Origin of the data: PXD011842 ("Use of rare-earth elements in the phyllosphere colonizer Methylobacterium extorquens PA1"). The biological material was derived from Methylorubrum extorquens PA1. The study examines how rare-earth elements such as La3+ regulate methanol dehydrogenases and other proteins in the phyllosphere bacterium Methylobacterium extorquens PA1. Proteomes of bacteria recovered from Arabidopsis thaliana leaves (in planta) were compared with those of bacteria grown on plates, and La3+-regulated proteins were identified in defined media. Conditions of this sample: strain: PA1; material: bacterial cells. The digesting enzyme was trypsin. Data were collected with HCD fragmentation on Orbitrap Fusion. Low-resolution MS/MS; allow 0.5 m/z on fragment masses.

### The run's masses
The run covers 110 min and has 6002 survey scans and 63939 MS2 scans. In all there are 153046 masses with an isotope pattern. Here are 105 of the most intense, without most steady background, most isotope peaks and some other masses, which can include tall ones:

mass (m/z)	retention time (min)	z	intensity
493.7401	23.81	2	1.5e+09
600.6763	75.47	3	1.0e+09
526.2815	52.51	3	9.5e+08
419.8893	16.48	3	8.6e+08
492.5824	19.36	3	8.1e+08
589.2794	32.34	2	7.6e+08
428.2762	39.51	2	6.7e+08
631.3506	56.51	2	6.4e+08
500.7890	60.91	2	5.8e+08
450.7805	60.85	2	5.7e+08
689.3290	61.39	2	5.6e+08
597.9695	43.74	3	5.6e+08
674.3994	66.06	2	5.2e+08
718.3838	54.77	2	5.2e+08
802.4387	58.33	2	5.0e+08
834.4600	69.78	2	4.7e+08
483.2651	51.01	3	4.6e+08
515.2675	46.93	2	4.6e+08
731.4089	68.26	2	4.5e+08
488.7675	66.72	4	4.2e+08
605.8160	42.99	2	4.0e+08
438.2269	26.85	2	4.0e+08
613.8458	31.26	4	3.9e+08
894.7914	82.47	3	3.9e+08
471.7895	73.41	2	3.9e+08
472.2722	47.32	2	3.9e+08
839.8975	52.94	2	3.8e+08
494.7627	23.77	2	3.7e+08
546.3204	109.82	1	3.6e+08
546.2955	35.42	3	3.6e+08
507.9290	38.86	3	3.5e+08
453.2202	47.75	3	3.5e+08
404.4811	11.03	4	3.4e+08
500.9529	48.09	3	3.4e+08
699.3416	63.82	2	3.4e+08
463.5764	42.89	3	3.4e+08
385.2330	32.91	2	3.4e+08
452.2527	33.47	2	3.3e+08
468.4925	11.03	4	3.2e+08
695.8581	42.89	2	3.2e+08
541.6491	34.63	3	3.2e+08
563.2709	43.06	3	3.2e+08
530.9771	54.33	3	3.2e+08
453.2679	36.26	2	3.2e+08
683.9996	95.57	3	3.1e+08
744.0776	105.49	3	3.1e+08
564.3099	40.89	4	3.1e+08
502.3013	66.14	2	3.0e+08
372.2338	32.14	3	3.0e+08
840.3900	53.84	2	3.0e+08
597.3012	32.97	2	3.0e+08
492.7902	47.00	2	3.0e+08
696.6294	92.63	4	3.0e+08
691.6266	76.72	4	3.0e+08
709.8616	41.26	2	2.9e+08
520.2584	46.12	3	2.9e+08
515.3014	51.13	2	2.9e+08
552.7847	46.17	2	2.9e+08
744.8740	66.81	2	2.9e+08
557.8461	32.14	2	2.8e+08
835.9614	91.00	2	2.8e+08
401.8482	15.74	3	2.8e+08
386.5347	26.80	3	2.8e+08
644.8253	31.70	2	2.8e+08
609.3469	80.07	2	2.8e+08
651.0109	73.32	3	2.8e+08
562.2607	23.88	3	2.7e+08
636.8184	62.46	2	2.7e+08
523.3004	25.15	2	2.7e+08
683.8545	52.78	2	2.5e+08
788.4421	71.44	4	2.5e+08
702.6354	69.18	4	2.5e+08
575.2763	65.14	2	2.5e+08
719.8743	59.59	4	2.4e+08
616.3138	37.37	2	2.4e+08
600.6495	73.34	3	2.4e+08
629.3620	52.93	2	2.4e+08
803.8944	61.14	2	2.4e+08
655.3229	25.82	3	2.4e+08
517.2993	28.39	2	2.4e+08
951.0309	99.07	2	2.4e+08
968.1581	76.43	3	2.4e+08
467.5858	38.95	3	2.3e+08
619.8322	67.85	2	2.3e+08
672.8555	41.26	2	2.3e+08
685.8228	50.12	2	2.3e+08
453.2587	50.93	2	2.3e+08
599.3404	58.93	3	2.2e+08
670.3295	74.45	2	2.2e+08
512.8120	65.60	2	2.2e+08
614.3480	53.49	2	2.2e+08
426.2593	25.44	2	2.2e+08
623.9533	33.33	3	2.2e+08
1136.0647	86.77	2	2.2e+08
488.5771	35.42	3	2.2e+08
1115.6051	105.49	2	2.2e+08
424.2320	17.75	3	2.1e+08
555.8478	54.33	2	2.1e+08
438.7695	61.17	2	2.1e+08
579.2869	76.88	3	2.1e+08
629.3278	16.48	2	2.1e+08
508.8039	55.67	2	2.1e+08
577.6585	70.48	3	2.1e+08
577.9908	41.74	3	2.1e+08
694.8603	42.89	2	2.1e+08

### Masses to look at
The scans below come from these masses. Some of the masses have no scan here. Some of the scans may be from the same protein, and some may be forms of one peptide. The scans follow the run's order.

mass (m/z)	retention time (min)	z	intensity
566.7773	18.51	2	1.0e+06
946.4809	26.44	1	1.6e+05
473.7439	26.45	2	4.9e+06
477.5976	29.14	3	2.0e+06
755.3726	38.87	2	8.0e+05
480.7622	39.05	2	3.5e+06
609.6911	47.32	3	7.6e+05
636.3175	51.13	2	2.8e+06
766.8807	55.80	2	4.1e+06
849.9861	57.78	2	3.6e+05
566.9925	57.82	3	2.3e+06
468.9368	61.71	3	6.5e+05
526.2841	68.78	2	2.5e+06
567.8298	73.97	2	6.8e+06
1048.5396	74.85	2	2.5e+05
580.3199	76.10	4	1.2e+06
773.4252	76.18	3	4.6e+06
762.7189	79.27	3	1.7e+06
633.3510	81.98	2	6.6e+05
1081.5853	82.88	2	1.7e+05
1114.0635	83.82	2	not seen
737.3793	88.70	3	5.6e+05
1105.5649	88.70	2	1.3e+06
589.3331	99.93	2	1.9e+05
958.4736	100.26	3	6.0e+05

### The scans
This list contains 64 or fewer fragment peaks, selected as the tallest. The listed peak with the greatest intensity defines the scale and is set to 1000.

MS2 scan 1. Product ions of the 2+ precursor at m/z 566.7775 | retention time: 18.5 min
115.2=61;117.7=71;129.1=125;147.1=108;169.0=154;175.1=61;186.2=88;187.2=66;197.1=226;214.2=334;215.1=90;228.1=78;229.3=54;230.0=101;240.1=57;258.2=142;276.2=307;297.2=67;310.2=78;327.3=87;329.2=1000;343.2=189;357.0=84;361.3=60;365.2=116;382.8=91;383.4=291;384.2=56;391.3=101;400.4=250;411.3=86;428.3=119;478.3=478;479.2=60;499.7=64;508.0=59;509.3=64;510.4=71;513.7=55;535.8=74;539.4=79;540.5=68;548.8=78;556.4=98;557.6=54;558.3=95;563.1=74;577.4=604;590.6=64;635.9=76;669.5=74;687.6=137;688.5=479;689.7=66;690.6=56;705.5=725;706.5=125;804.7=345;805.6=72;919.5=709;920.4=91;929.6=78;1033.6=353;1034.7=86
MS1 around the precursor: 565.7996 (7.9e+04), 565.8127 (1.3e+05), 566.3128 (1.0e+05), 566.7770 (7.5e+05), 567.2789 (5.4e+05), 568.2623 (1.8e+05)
Matched peaks:
- 186.2: a2+
- 197.1: b2-NH3+
- 214.2: b2+
- 258.2: y2-H2O+
- 276.2: y2+
- 329.2: b3+
- 391.3: y3+
- 400.4: a4+
- 411.3: b4-NH3+
- 428.3: b4+
- 478.3: y4+
- 479.2: y4+ iso1
- 539.4: b5-NH3+
- 556.4: b5+
- 577.4: y5+
- 705.5: y6+
- 706.5: y6+ iso1
- 804.7: y7+
- 805.6: y7+ iso1
- 919.5: y8+
- 920.4: y8+ iso1
- 1033.6: y9+
- 1034.7: y9+ iso1
Ranked matches:
1. VNDVQVSDEK	confident
Protein: Tyrosine--tRNA ligase (tyrS, A0AAX3W9T0, Methylorubrum extorquens)

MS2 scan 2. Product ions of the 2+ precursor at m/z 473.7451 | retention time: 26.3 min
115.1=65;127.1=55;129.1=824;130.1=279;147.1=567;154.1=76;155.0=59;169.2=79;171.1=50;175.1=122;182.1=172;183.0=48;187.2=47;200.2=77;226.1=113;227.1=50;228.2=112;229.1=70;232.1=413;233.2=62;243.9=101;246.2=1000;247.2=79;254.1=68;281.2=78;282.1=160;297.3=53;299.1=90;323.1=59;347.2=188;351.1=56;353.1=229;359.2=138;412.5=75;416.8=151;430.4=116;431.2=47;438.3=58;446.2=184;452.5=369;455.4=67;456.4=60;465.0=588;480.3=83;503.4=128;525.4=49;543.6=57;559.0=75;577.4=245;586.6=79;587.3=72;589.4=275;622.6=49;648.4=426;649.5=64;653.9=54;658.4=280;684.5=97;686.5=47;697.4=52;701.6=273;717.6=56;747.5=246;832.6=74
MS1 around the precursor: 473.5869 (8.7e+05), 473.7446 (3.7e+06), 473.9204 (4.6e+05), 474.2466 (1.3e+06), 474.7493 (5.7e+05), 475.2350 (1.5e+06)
Matched peaks:
- 175.1: y1+
- 182.1: b2-H2O+
- 200.2: b2+
- 232.1: y2+
- 281.2: b3-H2O+
- 282.1: b3-NH3+
- 299.1: b3+
- 347.2: y3+
- 446.2: y4+
- 465.0: prec-H2O++
- 577.4: y5+
- 648.4: y6+
- 649.5: y6+ iso1
- 697.4: b7-H2O+
- 747.5: y7+
Ranked matches:
1. QAVAMVDGR	confident
Protein: Probable nicotinate-nucleotide pyrophosphorylase [carboxylating] (KEC54_14915, A0AAX3WCG0, Methylorubrum extorquens)

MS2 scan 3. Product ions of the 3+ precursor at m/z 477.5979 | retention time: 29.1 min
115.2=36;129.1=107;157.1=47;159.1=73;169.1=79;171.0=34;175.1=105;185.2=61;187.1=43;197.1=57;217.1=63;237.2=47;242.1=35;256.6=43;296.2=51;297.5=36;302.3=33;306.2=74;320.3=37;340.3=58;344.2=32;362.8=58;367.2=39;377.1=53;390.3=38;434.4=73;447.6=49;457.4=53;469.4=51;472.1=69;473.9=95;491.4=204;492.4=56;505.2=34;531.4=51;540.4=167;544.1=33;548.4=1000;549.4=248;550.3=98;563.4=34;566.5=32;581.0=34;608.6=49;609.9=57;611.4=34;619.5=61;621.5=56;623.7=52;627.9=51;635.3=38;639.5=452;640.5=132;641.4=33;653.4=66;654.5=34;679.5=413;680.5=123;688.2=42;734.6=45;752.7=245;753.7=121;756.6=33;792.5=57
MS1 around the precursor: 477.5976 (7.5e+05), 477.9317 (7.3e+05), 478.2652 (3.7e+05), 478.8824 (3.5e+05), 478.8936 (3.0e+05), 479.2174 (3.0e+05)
Matched peaks:
- 320.3: b7++
- 340.3: y7++
- 434.4: y4+
- 491.4: y5+
- 492.4: y5+ iso1
- 531.4: y6-NH3+
- 540.4: b6+
- 548.4: y6+
- 549.4: y6+ iso1
- 608.6: y12++
- 621.5: b7-H2O+
- 639.5: b7+
- 640.5: b7+ iso1
- 679.5: y7+
- 680.5: y7+ iso1
- 734.6: b8-H2O+
- 752.7: b8+
- 753.7: b8+ iso1
- 792.5: y8+
Ranked matches:
1. TGGKPVVLMGGGTTR	confident
Protein: Tyrosine--tRNA ligase (tyrS, A0AAX3W9T0, Methylorubrum extorquens)

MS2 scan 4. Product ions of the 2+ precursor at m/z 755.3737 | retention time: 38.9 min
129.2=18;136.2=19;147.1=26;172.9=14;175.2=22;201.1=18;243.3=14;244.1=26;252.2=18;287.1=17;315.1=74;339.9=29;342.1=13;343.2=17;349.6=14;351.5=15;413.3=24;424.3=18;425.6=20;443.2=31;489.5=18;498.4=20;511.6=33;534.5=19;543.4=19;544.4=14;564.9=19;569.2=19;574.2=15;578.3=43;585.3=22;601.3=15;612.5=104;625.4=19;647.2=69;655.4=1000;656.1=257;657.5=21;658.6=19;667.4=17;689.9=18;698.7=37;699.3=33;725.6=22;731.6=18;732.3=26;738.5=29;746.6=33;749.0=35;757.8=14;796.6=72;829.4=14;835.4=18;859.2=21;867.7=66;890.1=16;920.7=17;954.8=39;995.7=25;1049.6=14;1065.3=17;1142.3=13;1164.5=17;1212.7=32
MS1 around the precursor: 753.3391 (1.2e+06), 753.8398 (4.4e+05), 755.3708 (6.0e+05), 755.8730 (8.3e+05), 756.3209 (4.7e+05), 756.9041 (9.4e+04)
Matched peaks:
- 147.1: y1+
- 511.6: y4+
- 612.5: y5+
- 655.4: y12++
- 725.6: y6+
- 746.6: prec-H2O++
- 796.6: y7+
- 867.7: y8+
- 995.7: y9+
- 1212.7: y11+
Ranked matches:
1. LSPGC(+57.02)QAAITSYNK	confident
Protein: 3',5'-cyclic-nucleotide phosphodiesterase (BK022_18900, A0A1S1P2Y7, Methylorubrum extorquens)

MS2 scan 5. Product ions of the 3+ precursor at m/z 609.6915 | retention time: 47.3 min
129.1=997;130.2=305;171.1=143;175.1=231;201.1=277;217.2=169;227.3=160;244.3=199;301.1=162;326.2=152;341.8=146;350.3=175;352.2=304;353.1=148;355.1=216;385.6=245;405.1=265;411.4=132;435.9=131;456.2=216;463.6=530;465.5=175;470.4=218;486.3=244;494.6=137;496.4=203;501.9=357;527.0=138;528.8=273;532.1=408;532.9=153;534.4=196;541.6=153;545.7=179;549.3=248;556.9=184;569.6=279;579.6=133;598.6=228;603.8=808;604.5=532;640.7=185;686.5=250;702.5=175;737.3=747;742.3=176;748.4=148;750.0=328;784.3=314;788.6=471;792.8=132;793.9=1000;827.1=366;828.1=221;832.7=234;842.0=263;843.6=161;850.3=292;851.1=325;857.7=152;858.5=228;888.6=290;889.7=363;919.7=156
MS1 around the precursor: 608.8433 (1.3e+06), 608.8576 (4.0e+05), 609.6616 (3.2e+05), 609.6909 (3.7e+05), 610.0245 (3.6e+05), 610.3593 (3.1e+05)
Matched peaks:
- 129.1: y1-H2O+
- 456.2: b4+
- 470.4: b8++
- 603.8: prec-H2O+++
- 686.5: y12++
- 737.3: y13++
- 784.3: b14++
- 793.9: y14++
- 850.3: y15++
- 888.6: y8+
Ranked matches:
1. KILTLEQIEANKEGIK	fairly confident
Protein: Tyrosine--tRNA ligase (tyrS, A0AAX3W9T0, Methylorubrum extorquens)

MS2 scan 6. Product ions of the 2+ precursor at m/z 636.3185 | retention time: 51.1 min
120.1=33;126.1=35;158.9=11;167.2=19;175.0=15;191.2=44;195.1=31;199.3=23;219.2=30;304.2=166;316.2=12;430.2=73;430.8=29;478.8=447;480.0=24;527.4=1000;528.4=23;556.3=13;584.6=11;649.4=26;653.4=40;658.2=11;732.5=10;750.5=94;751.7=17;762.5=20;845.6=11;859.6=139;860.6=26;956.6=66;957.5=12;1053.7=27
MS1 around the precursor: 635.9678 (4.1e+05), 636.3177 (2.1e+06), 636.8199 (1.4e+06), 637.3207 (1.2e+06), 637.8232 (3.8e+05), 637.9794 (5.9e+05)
Matched peaks:
- 191.2: a2+
- 219.2: b2+
- 304.2: y2+
- 430.2: y7++
- 478.8: y8++
- 527.4: y9++
- 649.4: y5+
- 859.6: y7+
- 860.6: y7+ iso1
- 956.6: y8+
- 957.5: y8+ iso1
- 1053.7: y9+
Ranked matches:
1. FAPPPLTEDER	confident
Protein: RsmB/NOP family class I SAM-dependent RNA methyltransferase (KEC54_16365, A0AAX3W9R4, Methylorubrum extorquens)

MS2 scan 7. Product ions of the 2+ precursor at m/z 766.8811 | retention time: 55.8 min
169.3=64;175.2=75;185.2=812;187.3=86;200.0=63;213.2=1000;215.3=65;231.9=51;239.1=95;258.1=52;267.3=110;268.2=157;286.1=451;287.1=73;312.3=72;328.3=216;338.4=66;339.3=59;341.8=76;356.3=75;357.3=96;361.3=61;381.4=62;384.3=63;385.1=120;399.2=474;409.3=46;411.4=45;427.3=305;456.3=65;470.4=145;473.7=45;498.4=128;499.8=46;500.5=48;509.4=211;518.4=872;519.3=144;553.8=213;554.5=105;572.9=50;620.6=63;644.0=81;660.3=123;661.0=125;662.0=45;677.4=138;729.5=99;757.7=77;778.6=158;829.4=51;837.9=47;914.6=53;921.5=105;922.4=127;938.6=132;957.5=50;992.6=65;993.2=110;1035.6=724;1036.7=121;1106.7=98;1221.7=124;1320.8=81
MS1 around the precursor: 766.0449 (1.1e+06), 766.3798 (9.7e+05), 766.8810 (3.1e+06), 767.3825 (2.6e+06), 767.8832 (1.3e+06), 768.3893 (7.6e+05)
Matched peaks:
- 175.2: y1+
- 185.2: a2+
- 213.2: b2+
- 312.3: b3+
- 361.3: y2+
- 409.3: b4-H2O+
- 427.3: b4+
- 470.4: a5+
- 498.4: b5+
- 509.4: y9-H2O++
- 518.4: y9++
- 553.8: y10++
- 620.6: y5+
- 661.0: y12++
- 677.4: y6+
- 778.6: y7+
- 921.5: y8-NH3+
- 938.6: y8+
- 1035.6: y9+
- 1036.7: y9+ iso1
- 1106.7: y10+
- 1221.7: y11+
- 1320.8: y12+
Ranked matches:
1. VLVDAPC(+57.02)TGTGTWR	confident
Protein: RsmB/NOP family class I SAM-dependent RNA methyltransferase (KEC54_16365, A0AAX3W9R4, Methylorubrum extorquens)

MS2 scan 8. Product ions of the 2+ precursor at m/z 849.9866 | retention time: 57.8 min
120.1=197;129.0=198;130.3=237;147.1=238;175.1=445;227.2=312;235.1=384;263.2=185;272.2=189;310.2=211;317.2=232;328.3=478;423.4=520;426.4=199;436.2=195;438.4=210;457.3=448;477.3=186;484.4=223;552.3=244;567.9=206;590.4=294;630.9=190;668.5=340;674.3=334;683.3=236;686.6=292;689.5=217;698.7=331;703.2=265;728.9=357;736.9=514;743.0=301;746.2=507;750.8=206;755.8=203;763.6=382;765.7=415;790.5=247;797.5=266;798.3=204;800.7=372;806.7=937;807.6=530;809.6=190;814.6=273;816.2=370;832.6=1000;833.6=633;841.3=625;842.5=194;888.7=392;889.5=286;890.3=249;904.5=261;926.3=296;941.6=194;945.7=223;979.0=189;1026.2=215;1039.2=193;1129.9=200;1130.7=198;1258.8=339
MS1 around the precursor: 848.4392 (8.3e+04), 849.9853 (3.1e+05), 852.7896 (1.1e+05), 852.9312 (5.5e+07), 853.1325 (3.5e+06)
Against scan 5, the neutral mass is about 128.09 Da lighter. Shared peaks include scan 5's y8+, y12++ and y13++. Moved by the same mass: that scan's b4+ to 328.3 (b3+ here).
Matched peaks:
- 147.1: y1+
- 227.2: b2+
- 310.2: b3-H2O+
- 317.2: y3+
- 328.3: b3+
- 423.4: b4-H2O+
- 552.3: b5-H2O+
- 686.6: y12++
- 698.7: b6+
- 736.9: y13++
- 841.3: prec-H2O++
- 888.7: y8+
- 1129.9: y10+
- 1258.8: y11+
Ranked matches:
1. ILTLEQIEANKEGIK	confident
Protein: Tyrosine--tRNA ligase (tyrS, A0AAX3W9T0, Methylorubrum extorquens)

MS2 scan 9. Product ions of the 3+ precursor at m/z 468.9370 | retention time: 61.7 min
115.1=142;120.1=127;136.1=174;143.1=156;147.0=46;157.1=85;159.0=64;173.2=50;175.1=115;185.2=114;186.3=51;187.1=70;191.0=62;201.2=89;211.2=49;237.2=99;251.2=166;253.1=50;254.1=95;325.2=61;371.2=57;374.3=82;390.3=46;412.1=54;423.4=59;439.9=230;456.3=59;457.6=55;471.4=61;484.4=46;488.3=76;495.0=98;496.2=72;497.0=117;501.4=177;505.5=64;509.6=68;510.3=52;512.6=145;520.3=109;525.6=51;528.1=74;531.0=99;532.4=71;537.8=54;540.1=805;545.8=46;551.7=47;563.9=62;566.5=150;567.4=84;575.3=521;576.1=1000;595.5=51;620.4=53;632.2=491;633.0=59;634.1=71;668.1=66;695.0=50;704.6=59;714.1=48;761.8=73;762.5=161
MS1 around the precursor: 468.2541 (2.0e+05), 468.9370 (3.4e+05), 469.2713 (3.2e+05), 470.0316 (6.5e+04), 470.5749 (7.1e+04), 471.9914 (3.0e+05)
Matched peaks:
- 115.1: a2+
- 136.1: imm. Y
- 143.1: b2+
- 157.1: y1-H2O+
- 175.1: y1+
- 251.2: y4++
- 390.3: y6++
- 439.9: y7++
- 501.4: y4+
- 531.0: y9-H2O++
- 540.1: y9++
- 566.5: y10-H2O++
- 575.3: y10++
- 632.2: y11++
Ranked matches:
1. AAIASLVYDGLRR	confident
Protein: RsmB/NOP family class I SAM-dependent RNA methyltransferase (KEC54_16365, A0AAX3W9R4, Methylorubrum extorquens)

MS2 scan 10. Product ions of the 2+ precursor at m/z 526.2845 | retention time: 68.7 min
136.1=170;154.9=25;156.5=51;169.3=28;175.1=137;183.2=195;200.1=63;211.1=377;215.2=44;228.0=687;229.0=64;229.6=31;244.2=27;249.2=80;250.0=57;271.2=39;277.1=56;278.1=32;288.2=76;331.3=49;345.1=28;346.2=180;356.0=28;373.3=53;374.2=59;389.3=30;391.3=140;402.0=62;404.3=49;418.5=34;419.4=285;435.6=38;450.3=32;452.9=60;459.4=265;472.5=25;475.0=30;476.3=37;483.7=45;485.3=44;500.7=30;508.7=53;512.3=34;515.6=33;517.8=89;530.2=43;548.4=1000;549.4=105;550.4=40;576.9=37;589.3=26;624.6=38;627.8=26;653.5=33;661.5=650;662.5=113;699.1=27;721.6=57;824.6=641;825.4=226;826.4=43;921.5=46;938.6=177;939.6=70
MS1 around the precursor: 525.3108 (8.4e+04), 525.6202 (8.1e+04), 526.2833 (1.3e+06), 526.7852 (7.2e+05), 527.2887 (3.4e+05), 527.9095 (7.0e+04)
Matched peaks:
- 136.1: imm. Y
- 175.1: y1+
- 211.1: b2-NH3+
- 228.0: b2+
- 271.2: y2-NH3+
- 288.2: y2+
- 373.3: b3-H2O+
- 374.2: b3-NH3+
- 391.3: b3+
- 419.4: y3+
- 548.4: y4+
- 549.4: y4+ iso1
- 661.5: y5+
- 662.5: y5+ iso1
- 824.6: y6+
- 825.4: y6+ iso1
- 938.6: y7+
- 939.6: y7+ iso1
Ranked matches:
1. LNYIEMLR	confident
Protein: Tyrosine--tRNA ligase (tyrS, A0AAX3W9T0, Methylorubrum extorquens)

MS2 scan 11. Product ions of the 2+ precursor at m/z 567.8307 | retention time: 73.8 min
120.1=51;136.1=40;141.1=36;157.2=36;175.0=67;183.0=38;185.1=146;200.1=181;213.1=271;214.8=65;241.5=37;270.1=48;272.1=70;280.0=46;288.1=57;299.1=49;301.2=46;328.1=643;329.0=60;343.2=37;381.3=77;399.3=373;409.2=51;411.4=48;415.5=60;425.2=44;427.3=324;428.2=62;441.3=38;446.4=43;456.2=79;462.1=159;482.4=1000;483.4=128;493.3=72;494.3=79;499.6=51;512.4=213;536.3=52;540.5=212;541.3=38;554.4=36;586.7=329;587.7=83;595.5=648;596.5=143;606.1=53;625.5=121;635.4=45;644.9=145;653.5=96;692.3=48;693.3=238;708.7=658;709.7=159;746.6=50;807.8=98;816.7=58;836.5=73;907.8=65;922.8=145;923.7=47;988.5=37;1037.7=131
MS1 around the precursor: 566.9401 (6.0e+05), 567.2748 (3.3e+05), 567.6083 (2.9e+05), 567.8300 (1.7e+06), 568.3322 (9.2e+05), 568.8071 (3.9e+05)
Matched peaks:
- 157.2: y1-H2O+
- 185.1: a2+
- 213.1: b2+
- 272.1: y2+
- 328.1: b3+
- 399.3: a4+
- 409.2: b4-H2O+
- 427.3: b4+
- 428.2: b4+ iso1
- 462.1: y8++
- 482.4: y4+
- 483.4: y4+ iso1
- 512.4: a5+
- 540.5: b5+
- 541.3: b5+ iso1
- 595.5: y5+
- 596.5: y5+ iso1
- 625.5: a6+
- 635.4: b6-H2O+
- 653.5: b6+
- 708.7: y6+
- 709.7: y6+ iso1
- 807.8: y7+
- 922.8: y8+
- 923.7: y8+ iso1
- 1037.7: y9+
Ranked matches:
1. PDDVLLPLPR	confident
Protein: Probable nicotinate-nucleotide pyrophosphorylase [carboxylating] (KEC54_14915, A0AAX3WCG0, Methylorubrum extorquens)

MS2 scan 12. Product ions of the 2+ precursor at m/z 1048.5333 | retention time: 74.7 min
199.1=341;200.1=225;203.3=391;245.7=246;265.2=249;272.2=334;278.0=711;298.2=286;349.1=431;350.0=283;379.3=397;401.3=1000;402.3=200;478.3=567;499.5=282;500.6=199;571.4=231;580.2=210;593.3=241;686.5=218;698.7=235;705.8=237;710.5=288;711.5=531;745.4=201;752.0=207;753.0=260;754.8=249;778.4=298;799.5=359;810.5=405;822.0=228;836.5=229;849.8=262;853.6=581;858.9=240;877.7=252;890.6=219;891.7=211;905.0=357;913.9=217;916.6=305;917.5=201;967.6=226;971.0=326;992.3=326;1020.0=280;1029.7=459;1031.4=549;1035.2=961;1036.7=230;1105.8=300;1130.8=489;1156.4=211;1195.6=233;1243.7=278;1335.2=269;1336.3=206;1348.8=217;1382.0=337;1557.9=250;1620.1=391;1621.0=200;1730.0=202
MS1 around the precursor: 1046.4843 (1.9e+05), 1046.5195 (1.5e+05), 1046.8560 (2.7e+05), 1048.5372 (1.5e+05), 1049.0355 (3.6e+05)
Matched peaks: no assignments
Ranked matches: unknown

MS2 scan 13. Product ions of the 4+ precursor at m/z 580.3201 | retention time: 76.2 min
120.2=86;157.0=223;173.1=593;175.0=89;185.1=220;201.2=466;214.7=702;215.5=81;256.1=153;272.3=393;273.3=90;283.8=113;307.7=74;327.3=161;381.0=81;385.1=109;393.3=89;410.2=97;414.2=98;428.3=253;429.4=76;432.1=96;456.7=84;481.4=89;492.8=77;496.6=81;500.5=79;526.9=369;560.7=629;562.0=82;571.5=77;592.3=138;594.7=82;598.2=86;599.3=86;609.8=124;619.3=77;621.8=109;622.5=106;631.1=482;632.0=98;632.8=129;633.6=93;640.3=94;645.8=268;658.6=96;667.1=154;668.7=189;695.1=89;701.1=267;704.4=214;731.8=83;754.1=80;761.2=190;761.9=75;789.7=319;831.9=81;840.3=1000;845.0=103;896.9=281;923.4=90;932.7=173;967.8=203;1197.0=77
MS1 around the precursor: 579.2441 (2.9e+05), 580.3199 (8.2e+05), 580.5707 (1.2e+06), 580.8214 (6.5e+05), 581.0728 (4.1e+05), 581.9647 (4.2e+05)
Matched peaks:
- 173.1: a2+
- 175.0: y1+
- 201.2: b2+
- 214.7: y3++
- 272.3: b3+
- 307.7: y5++
- 385.1: b4+
- 410.2: y3-H2O+
- 428.3: y3+
- 429.4: y3+ iso1
- 492.8: b11++
- 526.9: y15+++
- 560.7: y16+++
- 598.2: y17+++
- 622.5: b7-H2O+
- 632.8: y11++
- 640.3: b7+
- 645.8: y19+++
- 668.7: y12++
- 704.4: y13++
- 761.2: y14++
- 789.7: y15++
- 840.3: y16++
- 896.9: y17++
- 967.8: y19++
Ranked matches:
1. SLALAAITGNAAHIIATDADPRR	confident
Protein: RsmB/NOP family class I SAM-dependent RNA methyltransferase (KEC54_16365, A0AAX3W9R4, Methylorubrum extorquens)

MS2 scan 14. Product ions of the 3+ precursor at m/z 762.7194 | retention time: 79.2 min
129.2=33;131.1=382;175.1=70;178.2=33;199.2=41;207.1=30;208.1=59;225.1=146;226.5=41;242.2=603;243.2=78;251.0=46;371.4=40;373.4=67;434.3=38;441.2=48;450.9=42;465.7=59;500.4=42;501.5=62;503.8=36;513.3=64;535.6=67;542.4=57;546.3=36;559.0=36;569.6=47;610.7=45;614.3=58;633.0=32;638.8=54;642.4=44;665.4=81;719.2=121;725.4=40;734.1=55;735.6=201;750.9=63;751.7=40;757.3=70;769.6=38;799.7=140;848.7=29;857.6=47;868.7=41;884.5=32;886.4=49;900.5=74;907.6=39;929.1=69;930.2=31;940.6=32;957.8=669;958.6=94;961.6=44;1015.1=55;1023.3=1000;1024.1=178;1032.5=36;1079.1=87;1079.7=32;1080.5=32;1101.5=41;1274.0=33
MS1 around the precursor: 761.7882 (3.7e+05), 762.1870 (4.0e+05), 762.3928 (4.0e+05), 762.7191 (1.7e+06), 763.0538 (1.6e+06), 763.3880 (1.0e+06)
Matched peaks:
- 175.1: y1+
- 225.1: b2-NH3+
- 242.2: b2+
- 373.4: b3+
- 501.5: y4+
- 642.4: y12++
- 719.2: y20-H2O+++
- 735.6: y13++
- 750.9: b14++
- 799.7: y14++
- 929.1: y17++
- 957.8: y18++
- 1023.3: y19++
Ranked matches:
1. LQMGGSDQWGNIVNGIDLGRR	confident
Protein: Tyrosine--tRNA ligase (tyrS, A0AAX3W9T0, Methylorubrum extorquens)

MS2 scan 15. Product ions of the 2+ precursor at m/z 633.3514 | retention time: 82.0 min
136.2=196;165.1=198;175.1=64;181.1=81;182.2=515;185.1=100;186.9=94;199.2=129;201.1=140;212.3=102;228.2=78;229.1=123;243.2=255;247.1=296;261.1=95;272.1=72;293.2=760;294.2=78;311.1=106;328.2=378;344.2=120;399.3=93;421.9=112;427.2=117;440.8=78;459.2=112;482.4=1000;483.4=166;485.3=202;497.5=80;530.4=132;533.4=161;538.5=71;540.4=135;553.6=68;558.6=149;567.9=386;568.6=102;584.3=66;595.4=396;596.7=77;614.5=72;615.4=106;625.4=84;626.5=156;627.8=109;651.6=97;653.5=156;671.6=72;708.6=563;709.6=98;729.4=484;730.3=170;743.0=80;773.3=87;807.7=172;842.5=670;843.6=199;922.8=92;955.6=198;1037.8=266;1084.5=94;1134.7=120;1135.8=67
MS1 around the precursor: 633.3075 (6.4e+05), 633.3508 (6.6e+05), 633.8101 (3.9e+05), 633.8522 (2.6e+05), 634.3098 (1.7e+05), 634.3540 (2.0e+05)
Relative to scan 11, this peptide measures about 131.04 Da heavier. The peaks in common include that scan's y2+, y4+, y5+, y6+, y7+, y8+ and y9+. Moved by the same mass: scan 11's b2+ to 344.2 (b3+ here), b3+ to 459.2 (b4+ here), b5+ to 671.6 (b6+ here).
Matched peaks:
- 175.1: y1+
- 201.1: a2+
- 229.1: b2+
- 272.1: y2+
- 344.2: b3+
- 459.2: b4+
- 482.4: y4+
- 483.4: y4+ iso1
- 540.4: b5-H2O+
- 567.9: y10++
- 595.4: y5+
- 653.5: b6-H2O+
- 671.6: b6+
- 708.6: y6+
- 709.6: y6+ iso1
- 807.7: y7+
- 922.8: y8+
- 1037.8: y9+
- 1134.7: y10+
- 1135.8: y10+ iso1
Ranked matches:
1. MPDDVLLPLPR	confident
Protein: Probable nicotinate-nucleotide pyrophosphorylase [carboxylating] (KEC54_14915, A0AAX3WCG0, Methylorubrum extorquens)

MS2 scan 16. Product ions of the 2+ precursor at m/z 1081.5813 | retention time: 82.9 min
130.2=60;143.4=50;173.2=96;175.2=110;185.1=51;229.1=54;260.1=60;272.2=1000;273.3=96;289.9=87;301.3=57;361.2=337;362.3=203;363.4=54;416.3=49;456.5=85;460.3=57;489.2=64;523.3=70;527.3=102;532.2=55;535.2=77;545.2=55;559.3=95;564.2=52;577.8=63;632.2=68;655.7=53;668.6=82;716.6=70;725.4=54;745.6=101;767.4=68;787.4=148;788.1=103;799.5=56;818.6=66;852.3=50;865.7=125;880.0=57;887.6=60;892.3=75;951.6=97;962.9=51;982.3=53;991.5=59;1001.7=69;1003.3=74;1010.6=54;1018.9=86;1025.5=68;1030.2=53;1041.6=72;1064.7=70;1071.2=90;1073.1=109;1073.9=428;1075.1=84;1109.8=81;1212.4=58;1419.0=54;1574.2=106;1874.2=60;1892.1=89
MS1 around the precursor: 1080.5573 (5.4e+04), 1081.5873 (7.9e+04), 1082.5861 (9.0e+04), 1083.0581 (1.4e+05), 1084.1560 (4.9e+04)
Matched peaks:
- 173.2: a2+
- 175.2: y1+
- 272.2: y2+ or b3+
- 456.5: b5+
- 527.3: b6+
- 818.6: y16++
Ranked matches:
1. SLALAAITGNAAHIIATDADPR	doubtful
2. MQEGILSLMQMPRTTVAVR with an M+1 precursor	doubtful
More than one peptide fits the precursor and some of the fragments.
Protein: RsmB/NOP family class I SAM-dependent RNA methyltransferase (KEC54_16365, A0AAX3W9R4, Methylorubrum extorquens), if the peptide is right

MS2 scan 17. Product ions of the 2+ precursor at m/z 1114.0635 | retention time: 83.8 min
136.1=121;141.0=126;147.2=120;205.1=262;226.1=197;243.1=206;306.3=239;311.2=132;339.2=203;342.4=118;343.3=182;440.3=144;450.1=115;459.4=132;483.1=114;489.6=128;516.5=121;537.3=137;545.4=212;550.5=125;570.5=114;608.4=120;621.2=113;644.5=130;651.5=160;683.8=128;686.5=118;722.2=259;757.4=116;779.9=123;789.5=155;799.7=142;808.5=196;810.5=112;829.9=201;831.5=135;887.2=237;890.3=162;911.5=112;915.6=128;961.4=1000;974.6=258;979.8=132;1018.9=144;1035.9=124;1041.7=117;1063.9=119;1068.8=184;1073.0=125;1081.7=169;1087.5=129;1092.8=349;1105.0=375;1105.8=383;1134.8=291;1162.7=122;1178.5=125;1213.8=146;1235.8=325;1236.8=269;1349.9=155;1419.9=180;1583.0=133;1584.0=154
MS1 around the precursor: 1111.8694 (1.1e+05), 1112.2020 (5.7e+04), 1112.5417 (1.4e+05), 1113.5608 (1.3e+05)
Matched peaks:
- 136.1: imm. Y
- 147.2: y1+
- 205.1: b2+
- 306.3: b3+
- 550.5: y6+
- 644.5: b6+
- 651.5: y7+
- 789.5: b7-H2O+
- 961.4: y18++
- 974.6: b9-NH3+ or y10+
- 1092.8: b10+
- 1105.0: prec-H2O++
- 1134.8: y11+
- 1235.8: y12+
- 1236.8: y12+ iso1
- 1349.9: b12+
- 1419.9: y14+
- 1583.0: y15+
- 1584.0: y15+ iso1
Ranked matches:
1. M(+15.99)GTPQLYALTC(+57.02)PLLTTSSGAK with an M+1 precursor	confident
Protein: Tyrosine--tRNA ligase (tyrS, A0AAX3W9T0, Methylorubrum extorquens)

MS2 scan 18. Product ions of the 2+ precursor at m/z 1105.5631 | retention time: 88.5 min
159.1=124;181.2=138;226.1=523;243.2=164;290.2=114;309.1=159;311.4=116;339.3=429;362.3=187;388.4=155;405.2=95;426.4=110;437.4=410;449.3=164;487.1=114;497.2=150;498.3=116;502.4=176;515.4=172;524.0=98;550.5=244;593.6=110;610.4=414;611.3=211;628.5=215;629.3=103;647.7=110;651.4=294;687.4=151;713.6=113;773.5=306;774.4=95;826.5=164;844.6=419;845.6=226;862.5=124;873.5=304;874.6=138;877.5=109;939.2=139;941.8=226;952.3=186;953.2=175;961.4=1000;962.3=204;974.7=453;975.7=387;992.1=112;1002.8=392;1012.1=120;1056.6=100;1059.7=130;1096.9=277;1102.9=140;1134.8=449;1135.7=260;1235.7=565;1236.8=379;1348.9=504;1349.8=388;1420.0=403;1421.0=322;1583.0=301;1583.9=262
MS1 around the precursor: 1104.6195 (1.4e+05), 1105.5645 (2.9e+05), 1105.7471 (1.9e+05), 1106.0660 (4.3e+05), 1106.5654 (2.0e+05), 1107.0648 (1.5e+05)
Matched peaks:
- 290.2: b3+
- 362.3: y4+
- 449.3: y5+
- 515.4: b5+
- 550.5: y6+
- 610.4: b6-H2O+
- 611.3: b6-H2O+ iso1
- 628.5: b6+
- 651.4: y7+
- 773.5: b7-H2O+
- 774.4: b7-H2O+ iso1
- 844.6: b8-H2O+
- 862.5: b8+
- 952.3: y18-H2O++
- 961.4: y18++
- 974.7: y10+
- 1059.7: b10-NH3+
- 1096.9: prec-H2O++
- 1134.8: y11+
- 1135.7: y11+ iso1
- 1235.7: y12+
- 1348.9: y13+
- 1349.8: y13+ iso1
- 1420.0: y14+
- 1421.0: y14+ iso1
- 1583.0: y15+
- 1583.9: y15+ iso1
Ranked matches:
1. MGTPQLYALTC(+57.02)PLLTTSSGAK	confident
Protein: Tyrosine--tRNA ligase (tyrS, A0AAX3W9T0, Methylorubrum extorquens)

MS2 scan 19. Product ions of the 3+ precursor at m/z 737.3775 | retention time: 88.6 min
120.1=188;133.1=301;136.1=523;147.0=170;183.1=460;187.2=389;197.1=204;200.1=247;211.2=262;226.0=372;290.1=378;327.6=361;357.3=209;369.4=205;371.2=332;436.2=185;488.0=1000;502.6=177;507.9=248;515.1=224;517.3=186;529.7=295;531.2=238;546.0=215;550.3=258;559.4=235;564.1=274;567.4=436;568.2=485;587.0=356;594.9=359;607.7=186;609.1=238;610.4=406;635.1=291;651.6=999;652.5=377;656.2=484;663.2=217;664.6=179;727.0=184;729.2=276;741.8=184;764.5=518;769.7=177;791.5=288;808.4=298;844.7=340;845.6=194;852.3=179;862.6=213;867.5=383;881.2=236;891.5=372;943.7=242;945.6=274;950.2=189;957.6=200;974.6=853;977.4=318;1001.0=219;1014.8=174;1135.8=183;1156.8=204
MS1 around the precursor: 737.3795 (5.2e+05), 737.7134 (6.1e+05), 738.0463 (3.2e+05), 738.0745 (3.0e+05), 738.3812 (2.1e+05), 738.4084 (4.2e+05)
The same neutral mass as scan 18, at another charge and at about the same time. Recurring here: that scan's b3+, b8+, y6+, y7+ and y10+.
Matched peaks:
- 136.1: imm. Y
- 147.0: y1+
- 290.1: b3+
- 488.0: y10++
- 550.3: y6+
- 568.2: y11++
- 651.6: y7+
- 652.5: y7+ iso1
- 764.5: y8+
- 791.5: b7+
- 862.6: b8+
- 957.6: b9-H2O+ or y10-NH3+
- 974.6: y10+
Ranked matches:
1. MGTPQLYALTC(+57.02)PLLTTSSGAK	confident
Protein: Tyrosine--tRNA ligase (tyrS, A0AAX3W9T0, Methylorubrum extorquens)

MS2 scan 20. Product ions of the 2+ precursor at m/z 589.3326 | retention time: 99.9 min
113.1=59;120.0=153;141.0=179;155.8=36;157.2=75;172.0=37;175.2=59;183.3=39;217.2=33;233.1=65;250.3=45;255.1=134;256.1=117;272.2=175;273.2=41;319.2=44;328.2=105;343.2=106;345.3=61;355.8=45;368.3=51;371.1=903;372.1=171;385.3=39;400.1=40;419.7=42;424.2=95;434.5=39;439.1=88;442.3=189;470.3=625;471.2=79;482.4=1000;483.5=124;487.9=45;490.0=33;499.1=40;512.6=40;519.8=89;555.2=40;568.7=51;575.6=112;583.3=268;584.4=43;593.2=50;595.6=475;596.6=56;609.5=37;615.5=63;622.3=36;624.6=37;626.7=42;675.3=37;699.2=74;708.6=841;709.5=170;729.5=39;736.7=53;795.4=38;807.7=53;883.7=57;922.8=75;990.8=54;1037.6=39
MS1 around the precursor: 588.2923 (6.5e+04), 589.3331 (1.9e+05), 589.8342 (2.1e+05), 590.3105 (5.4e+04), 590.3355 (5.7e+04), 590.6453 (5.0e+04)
Compared with scan 11, the neutral mass is about 43.00 Da heavier. Recurring here: scan 11's y2+, y4+, y5+, y6+, y7+ and y9+. Moved by the same mass: scan 11's b3+ to 371.1, b4+ to 470.3, b5+ to 583.3.
Matched peaks:
- 113.1: a1+
- 141.0: b1+
- 157.2: y1-H2O+
- 175.2: y1+
- 255.1: y2-NH3+
- 272.2: y2+
- 343.2: a3+
- 368.3: y3-NH3+
- 371.1: b3+
- 372.1: b3+ iso1
- 385.3: y3+
- 442.3: a4+
- 470.3: b4+
- 471.2: b4+ iso1
- 482.4: y4+
- 483.5: y4+ iso1
- 583.3: b5+
- 584.4: b5+ iso1
- 595.6: y5+
- 596.6: y5+ iso1
- 708.6: y6+
- 709.5: y6+ iso1
- 807.7: y7+
- 1037.6: y9+
Ranked matches:
1. (+43.01)-PDDVLLPLPR	fairly confident
Protein: Probable nicotinate-nucleotide pyrophosphorylase [carboxylating] (KEC54_14915, A0AAX3WCG0, Methylorubrum extorquens)

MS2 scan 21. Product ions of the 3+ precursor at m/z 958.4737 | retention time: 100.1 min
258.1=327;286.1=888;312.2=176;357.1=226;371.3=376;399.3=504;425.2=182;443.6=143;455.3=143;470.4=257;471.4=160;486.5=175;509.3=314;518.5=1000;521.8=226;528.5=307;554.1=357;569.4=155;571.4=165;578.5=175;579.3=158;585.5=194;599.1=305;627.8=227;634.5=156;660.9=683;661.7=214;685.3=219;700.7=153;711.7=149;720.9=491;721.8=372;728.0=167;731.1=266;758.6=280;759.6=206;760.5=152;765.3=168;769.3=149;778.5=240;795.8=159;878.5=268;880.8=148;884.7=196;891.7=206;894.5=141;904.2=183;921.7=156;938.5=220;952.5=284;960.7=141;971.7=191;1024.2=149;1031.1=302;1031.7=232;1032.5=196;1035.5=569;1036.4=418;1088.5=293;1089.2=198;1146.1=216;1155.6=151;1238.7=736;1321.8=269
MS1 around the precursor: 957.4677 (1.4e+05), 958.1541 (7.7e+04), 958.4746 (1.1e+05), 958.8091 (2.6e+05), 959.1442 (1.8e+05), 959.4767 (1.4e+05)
Against scan 7, this peptide measures about 1340.65 Da heavier. Shared peaks include scan 7's y7+, y8+, y9+, y9++, y10++ and y12++.
Matched peaks:
- 258.1: a3+
- 286.1: b3+
- 371.3: a4+
- 399.3: b4+
- 470.4: b5+
- 518.5: y9++
- 554.1: y10++
- 585.5: b6+
- 660.9: y12++
- 720.9: b14++
- 778.5: y7+
- 884.7: b17++
- 938.5: y8+
- 971.7: b10+
- 1031.1: y19++
- 1035.5: y9+
- 1036.4: y9+ iso1
- 1088.5: y20++ or y10-H2O+
Ranked matches:
1. ADVLADLDGTVDRVLVDAPC(+57.02)TGTGTWR	confident
Protein: RsmB/NOP family class I SAM-dependent RNA methyltransferase (KEC54_16365, A0AAX3W9R4, Methylorubrum extorquens)

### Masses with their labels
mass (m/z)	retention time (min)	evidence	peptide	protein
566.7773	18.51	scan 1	VNDVQVSDEK	tyrS
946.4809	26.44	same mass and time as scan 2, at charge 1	QAVAMVDGR	Probable nicotinate-nucleotide pyrophosphorylase [carboxylating] (A0AAX3WCG0)
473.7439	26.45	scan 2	QAVAMVDGR	Probable nicotinate-nucleotide pyrophosphorylase [carboxylating] (A0AAX3WCG0)
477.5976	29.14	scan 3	TGGKPVVLMGGGTTR	tyrS
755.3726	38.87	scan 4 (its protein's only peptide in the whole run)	LSPGC(+57.02)QAAITSYNK	3',5'-cyclic-nucleotide phosphodiesterase (A0A1S1P2Y7) (rests on one peptide)
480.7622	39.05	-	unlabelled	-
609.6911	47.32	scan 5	KILTLEQIEANKEGIK	tyrS
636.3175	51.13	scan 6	FAPPPLTEDER	RsmB/NOP family class I SAM-dependent RNA methyltransferase (A0AAX3W9R4)
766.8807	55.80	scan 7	VLVDAPC(+57.02)TGTGTWR	RsmB/NOP family class I SAM-dependent RNA methyltransferase (A0AAX3W9R4)
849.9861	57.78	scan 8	ILTLEQIEANKEGIK	tyrS
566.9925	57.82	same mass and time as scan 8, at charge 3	ILTLEQIEANKEGIK	tyrS
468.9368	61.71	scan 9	AAIASLVYDGLRR	RsmB/NOP family class I SAM-dependent RNA methyltransferase (A0AAX3W9R4)
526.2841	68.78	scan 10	LNYIEMLR	tyrS
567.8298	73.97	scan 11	PDDVLLPLPR	Probable nicotinate-nucleotide pyrophosphorylase [carboxylating] (A0AAX3WCG0)
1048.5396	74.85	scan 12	unlabelled	-
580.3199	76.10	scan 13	SLALAAITGNAAHIIATDADPRR	RsmB/NOP family class I SAM-dependent RNA methyltransferase (A0AAX3W9R4)
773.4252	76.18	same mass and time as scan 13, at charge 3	SLALAAITGNAAHIIATDADPRR	RsmB/NOP family class I SAM-dependent RNA methyltransferase (A0AAX3W9R4)
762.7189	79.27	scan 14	LQMGGSDQWGNIVNGIDLGRR	tyrS
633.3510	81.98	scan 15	MPDDVLLPLPR	Probable nicotinate-nucleotide pyrophosphorylase [carboxylating] (A0AAX3WCG0)
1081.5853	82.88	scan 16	SLALAAITGNAAHIIATDADPR (only a guess)	RsmB/NOP family class I SAM-dependent RNA methyltransferase (A0AAX3W9R4), if the peptide is right
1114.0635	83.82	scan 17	M(+15.99)GTPQLYALTC(+57.02)PLLTTSSGAK with an M+1 precursor	tyrS
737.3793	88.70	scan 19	MGTPQLYALTC(+57.02)PLLTTSSGAK	tyrS
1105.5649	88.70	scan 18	MGTPQLYALTC(+57.02)PLLTTSSGAK	tyrS
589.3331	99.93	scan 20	(+43.01)-PDDVLLPLPR	Probable nicotinate-nucleotide pyrophosphorylase [carboxylating] (A0AAX3WCG0)
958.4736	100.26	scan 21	ADVLADLDGTVDRVLVDAPC(+57.02)TGTGTWR	RsmB/NOP family class I SAM-dependent RNA methyltransferase (A0AAX3W9R4)

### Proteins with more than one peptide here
- Scans 1, 3, 5, 8, 10, 14, 17, 18 and 19: 7 peptides of Tyrosine--tRNA ligase (tyrS, A0AAX3W9T0, Methylorubrum extorquens). These scans cover residues 70-84, 96-111, 139-146, 199-240 and 385-394 of its 423 residues.
- Scans 2, 11, 15 and 20: 3 peptides of Probable nicotinate-nucleotide pyrophosphorylase [carboxylating] (KEC54_14915, A0AAX3WCG0, Methylorubrum extorquens). These scans cover residues 1-11 and 234-242 of its 286 residues.
- Scans 6, 7, 9, 13 and 21: 5 peptides of RsmB/NOP family class I SAM-dependent RNA methyltransferase (KEC54_16365, A0AAX3W9R4, Methylorubrum extorquens). These scans cover residues 64-76, 117-127, 265-287 and 314-340 of its 449 residues. Scan 16 may belong here too.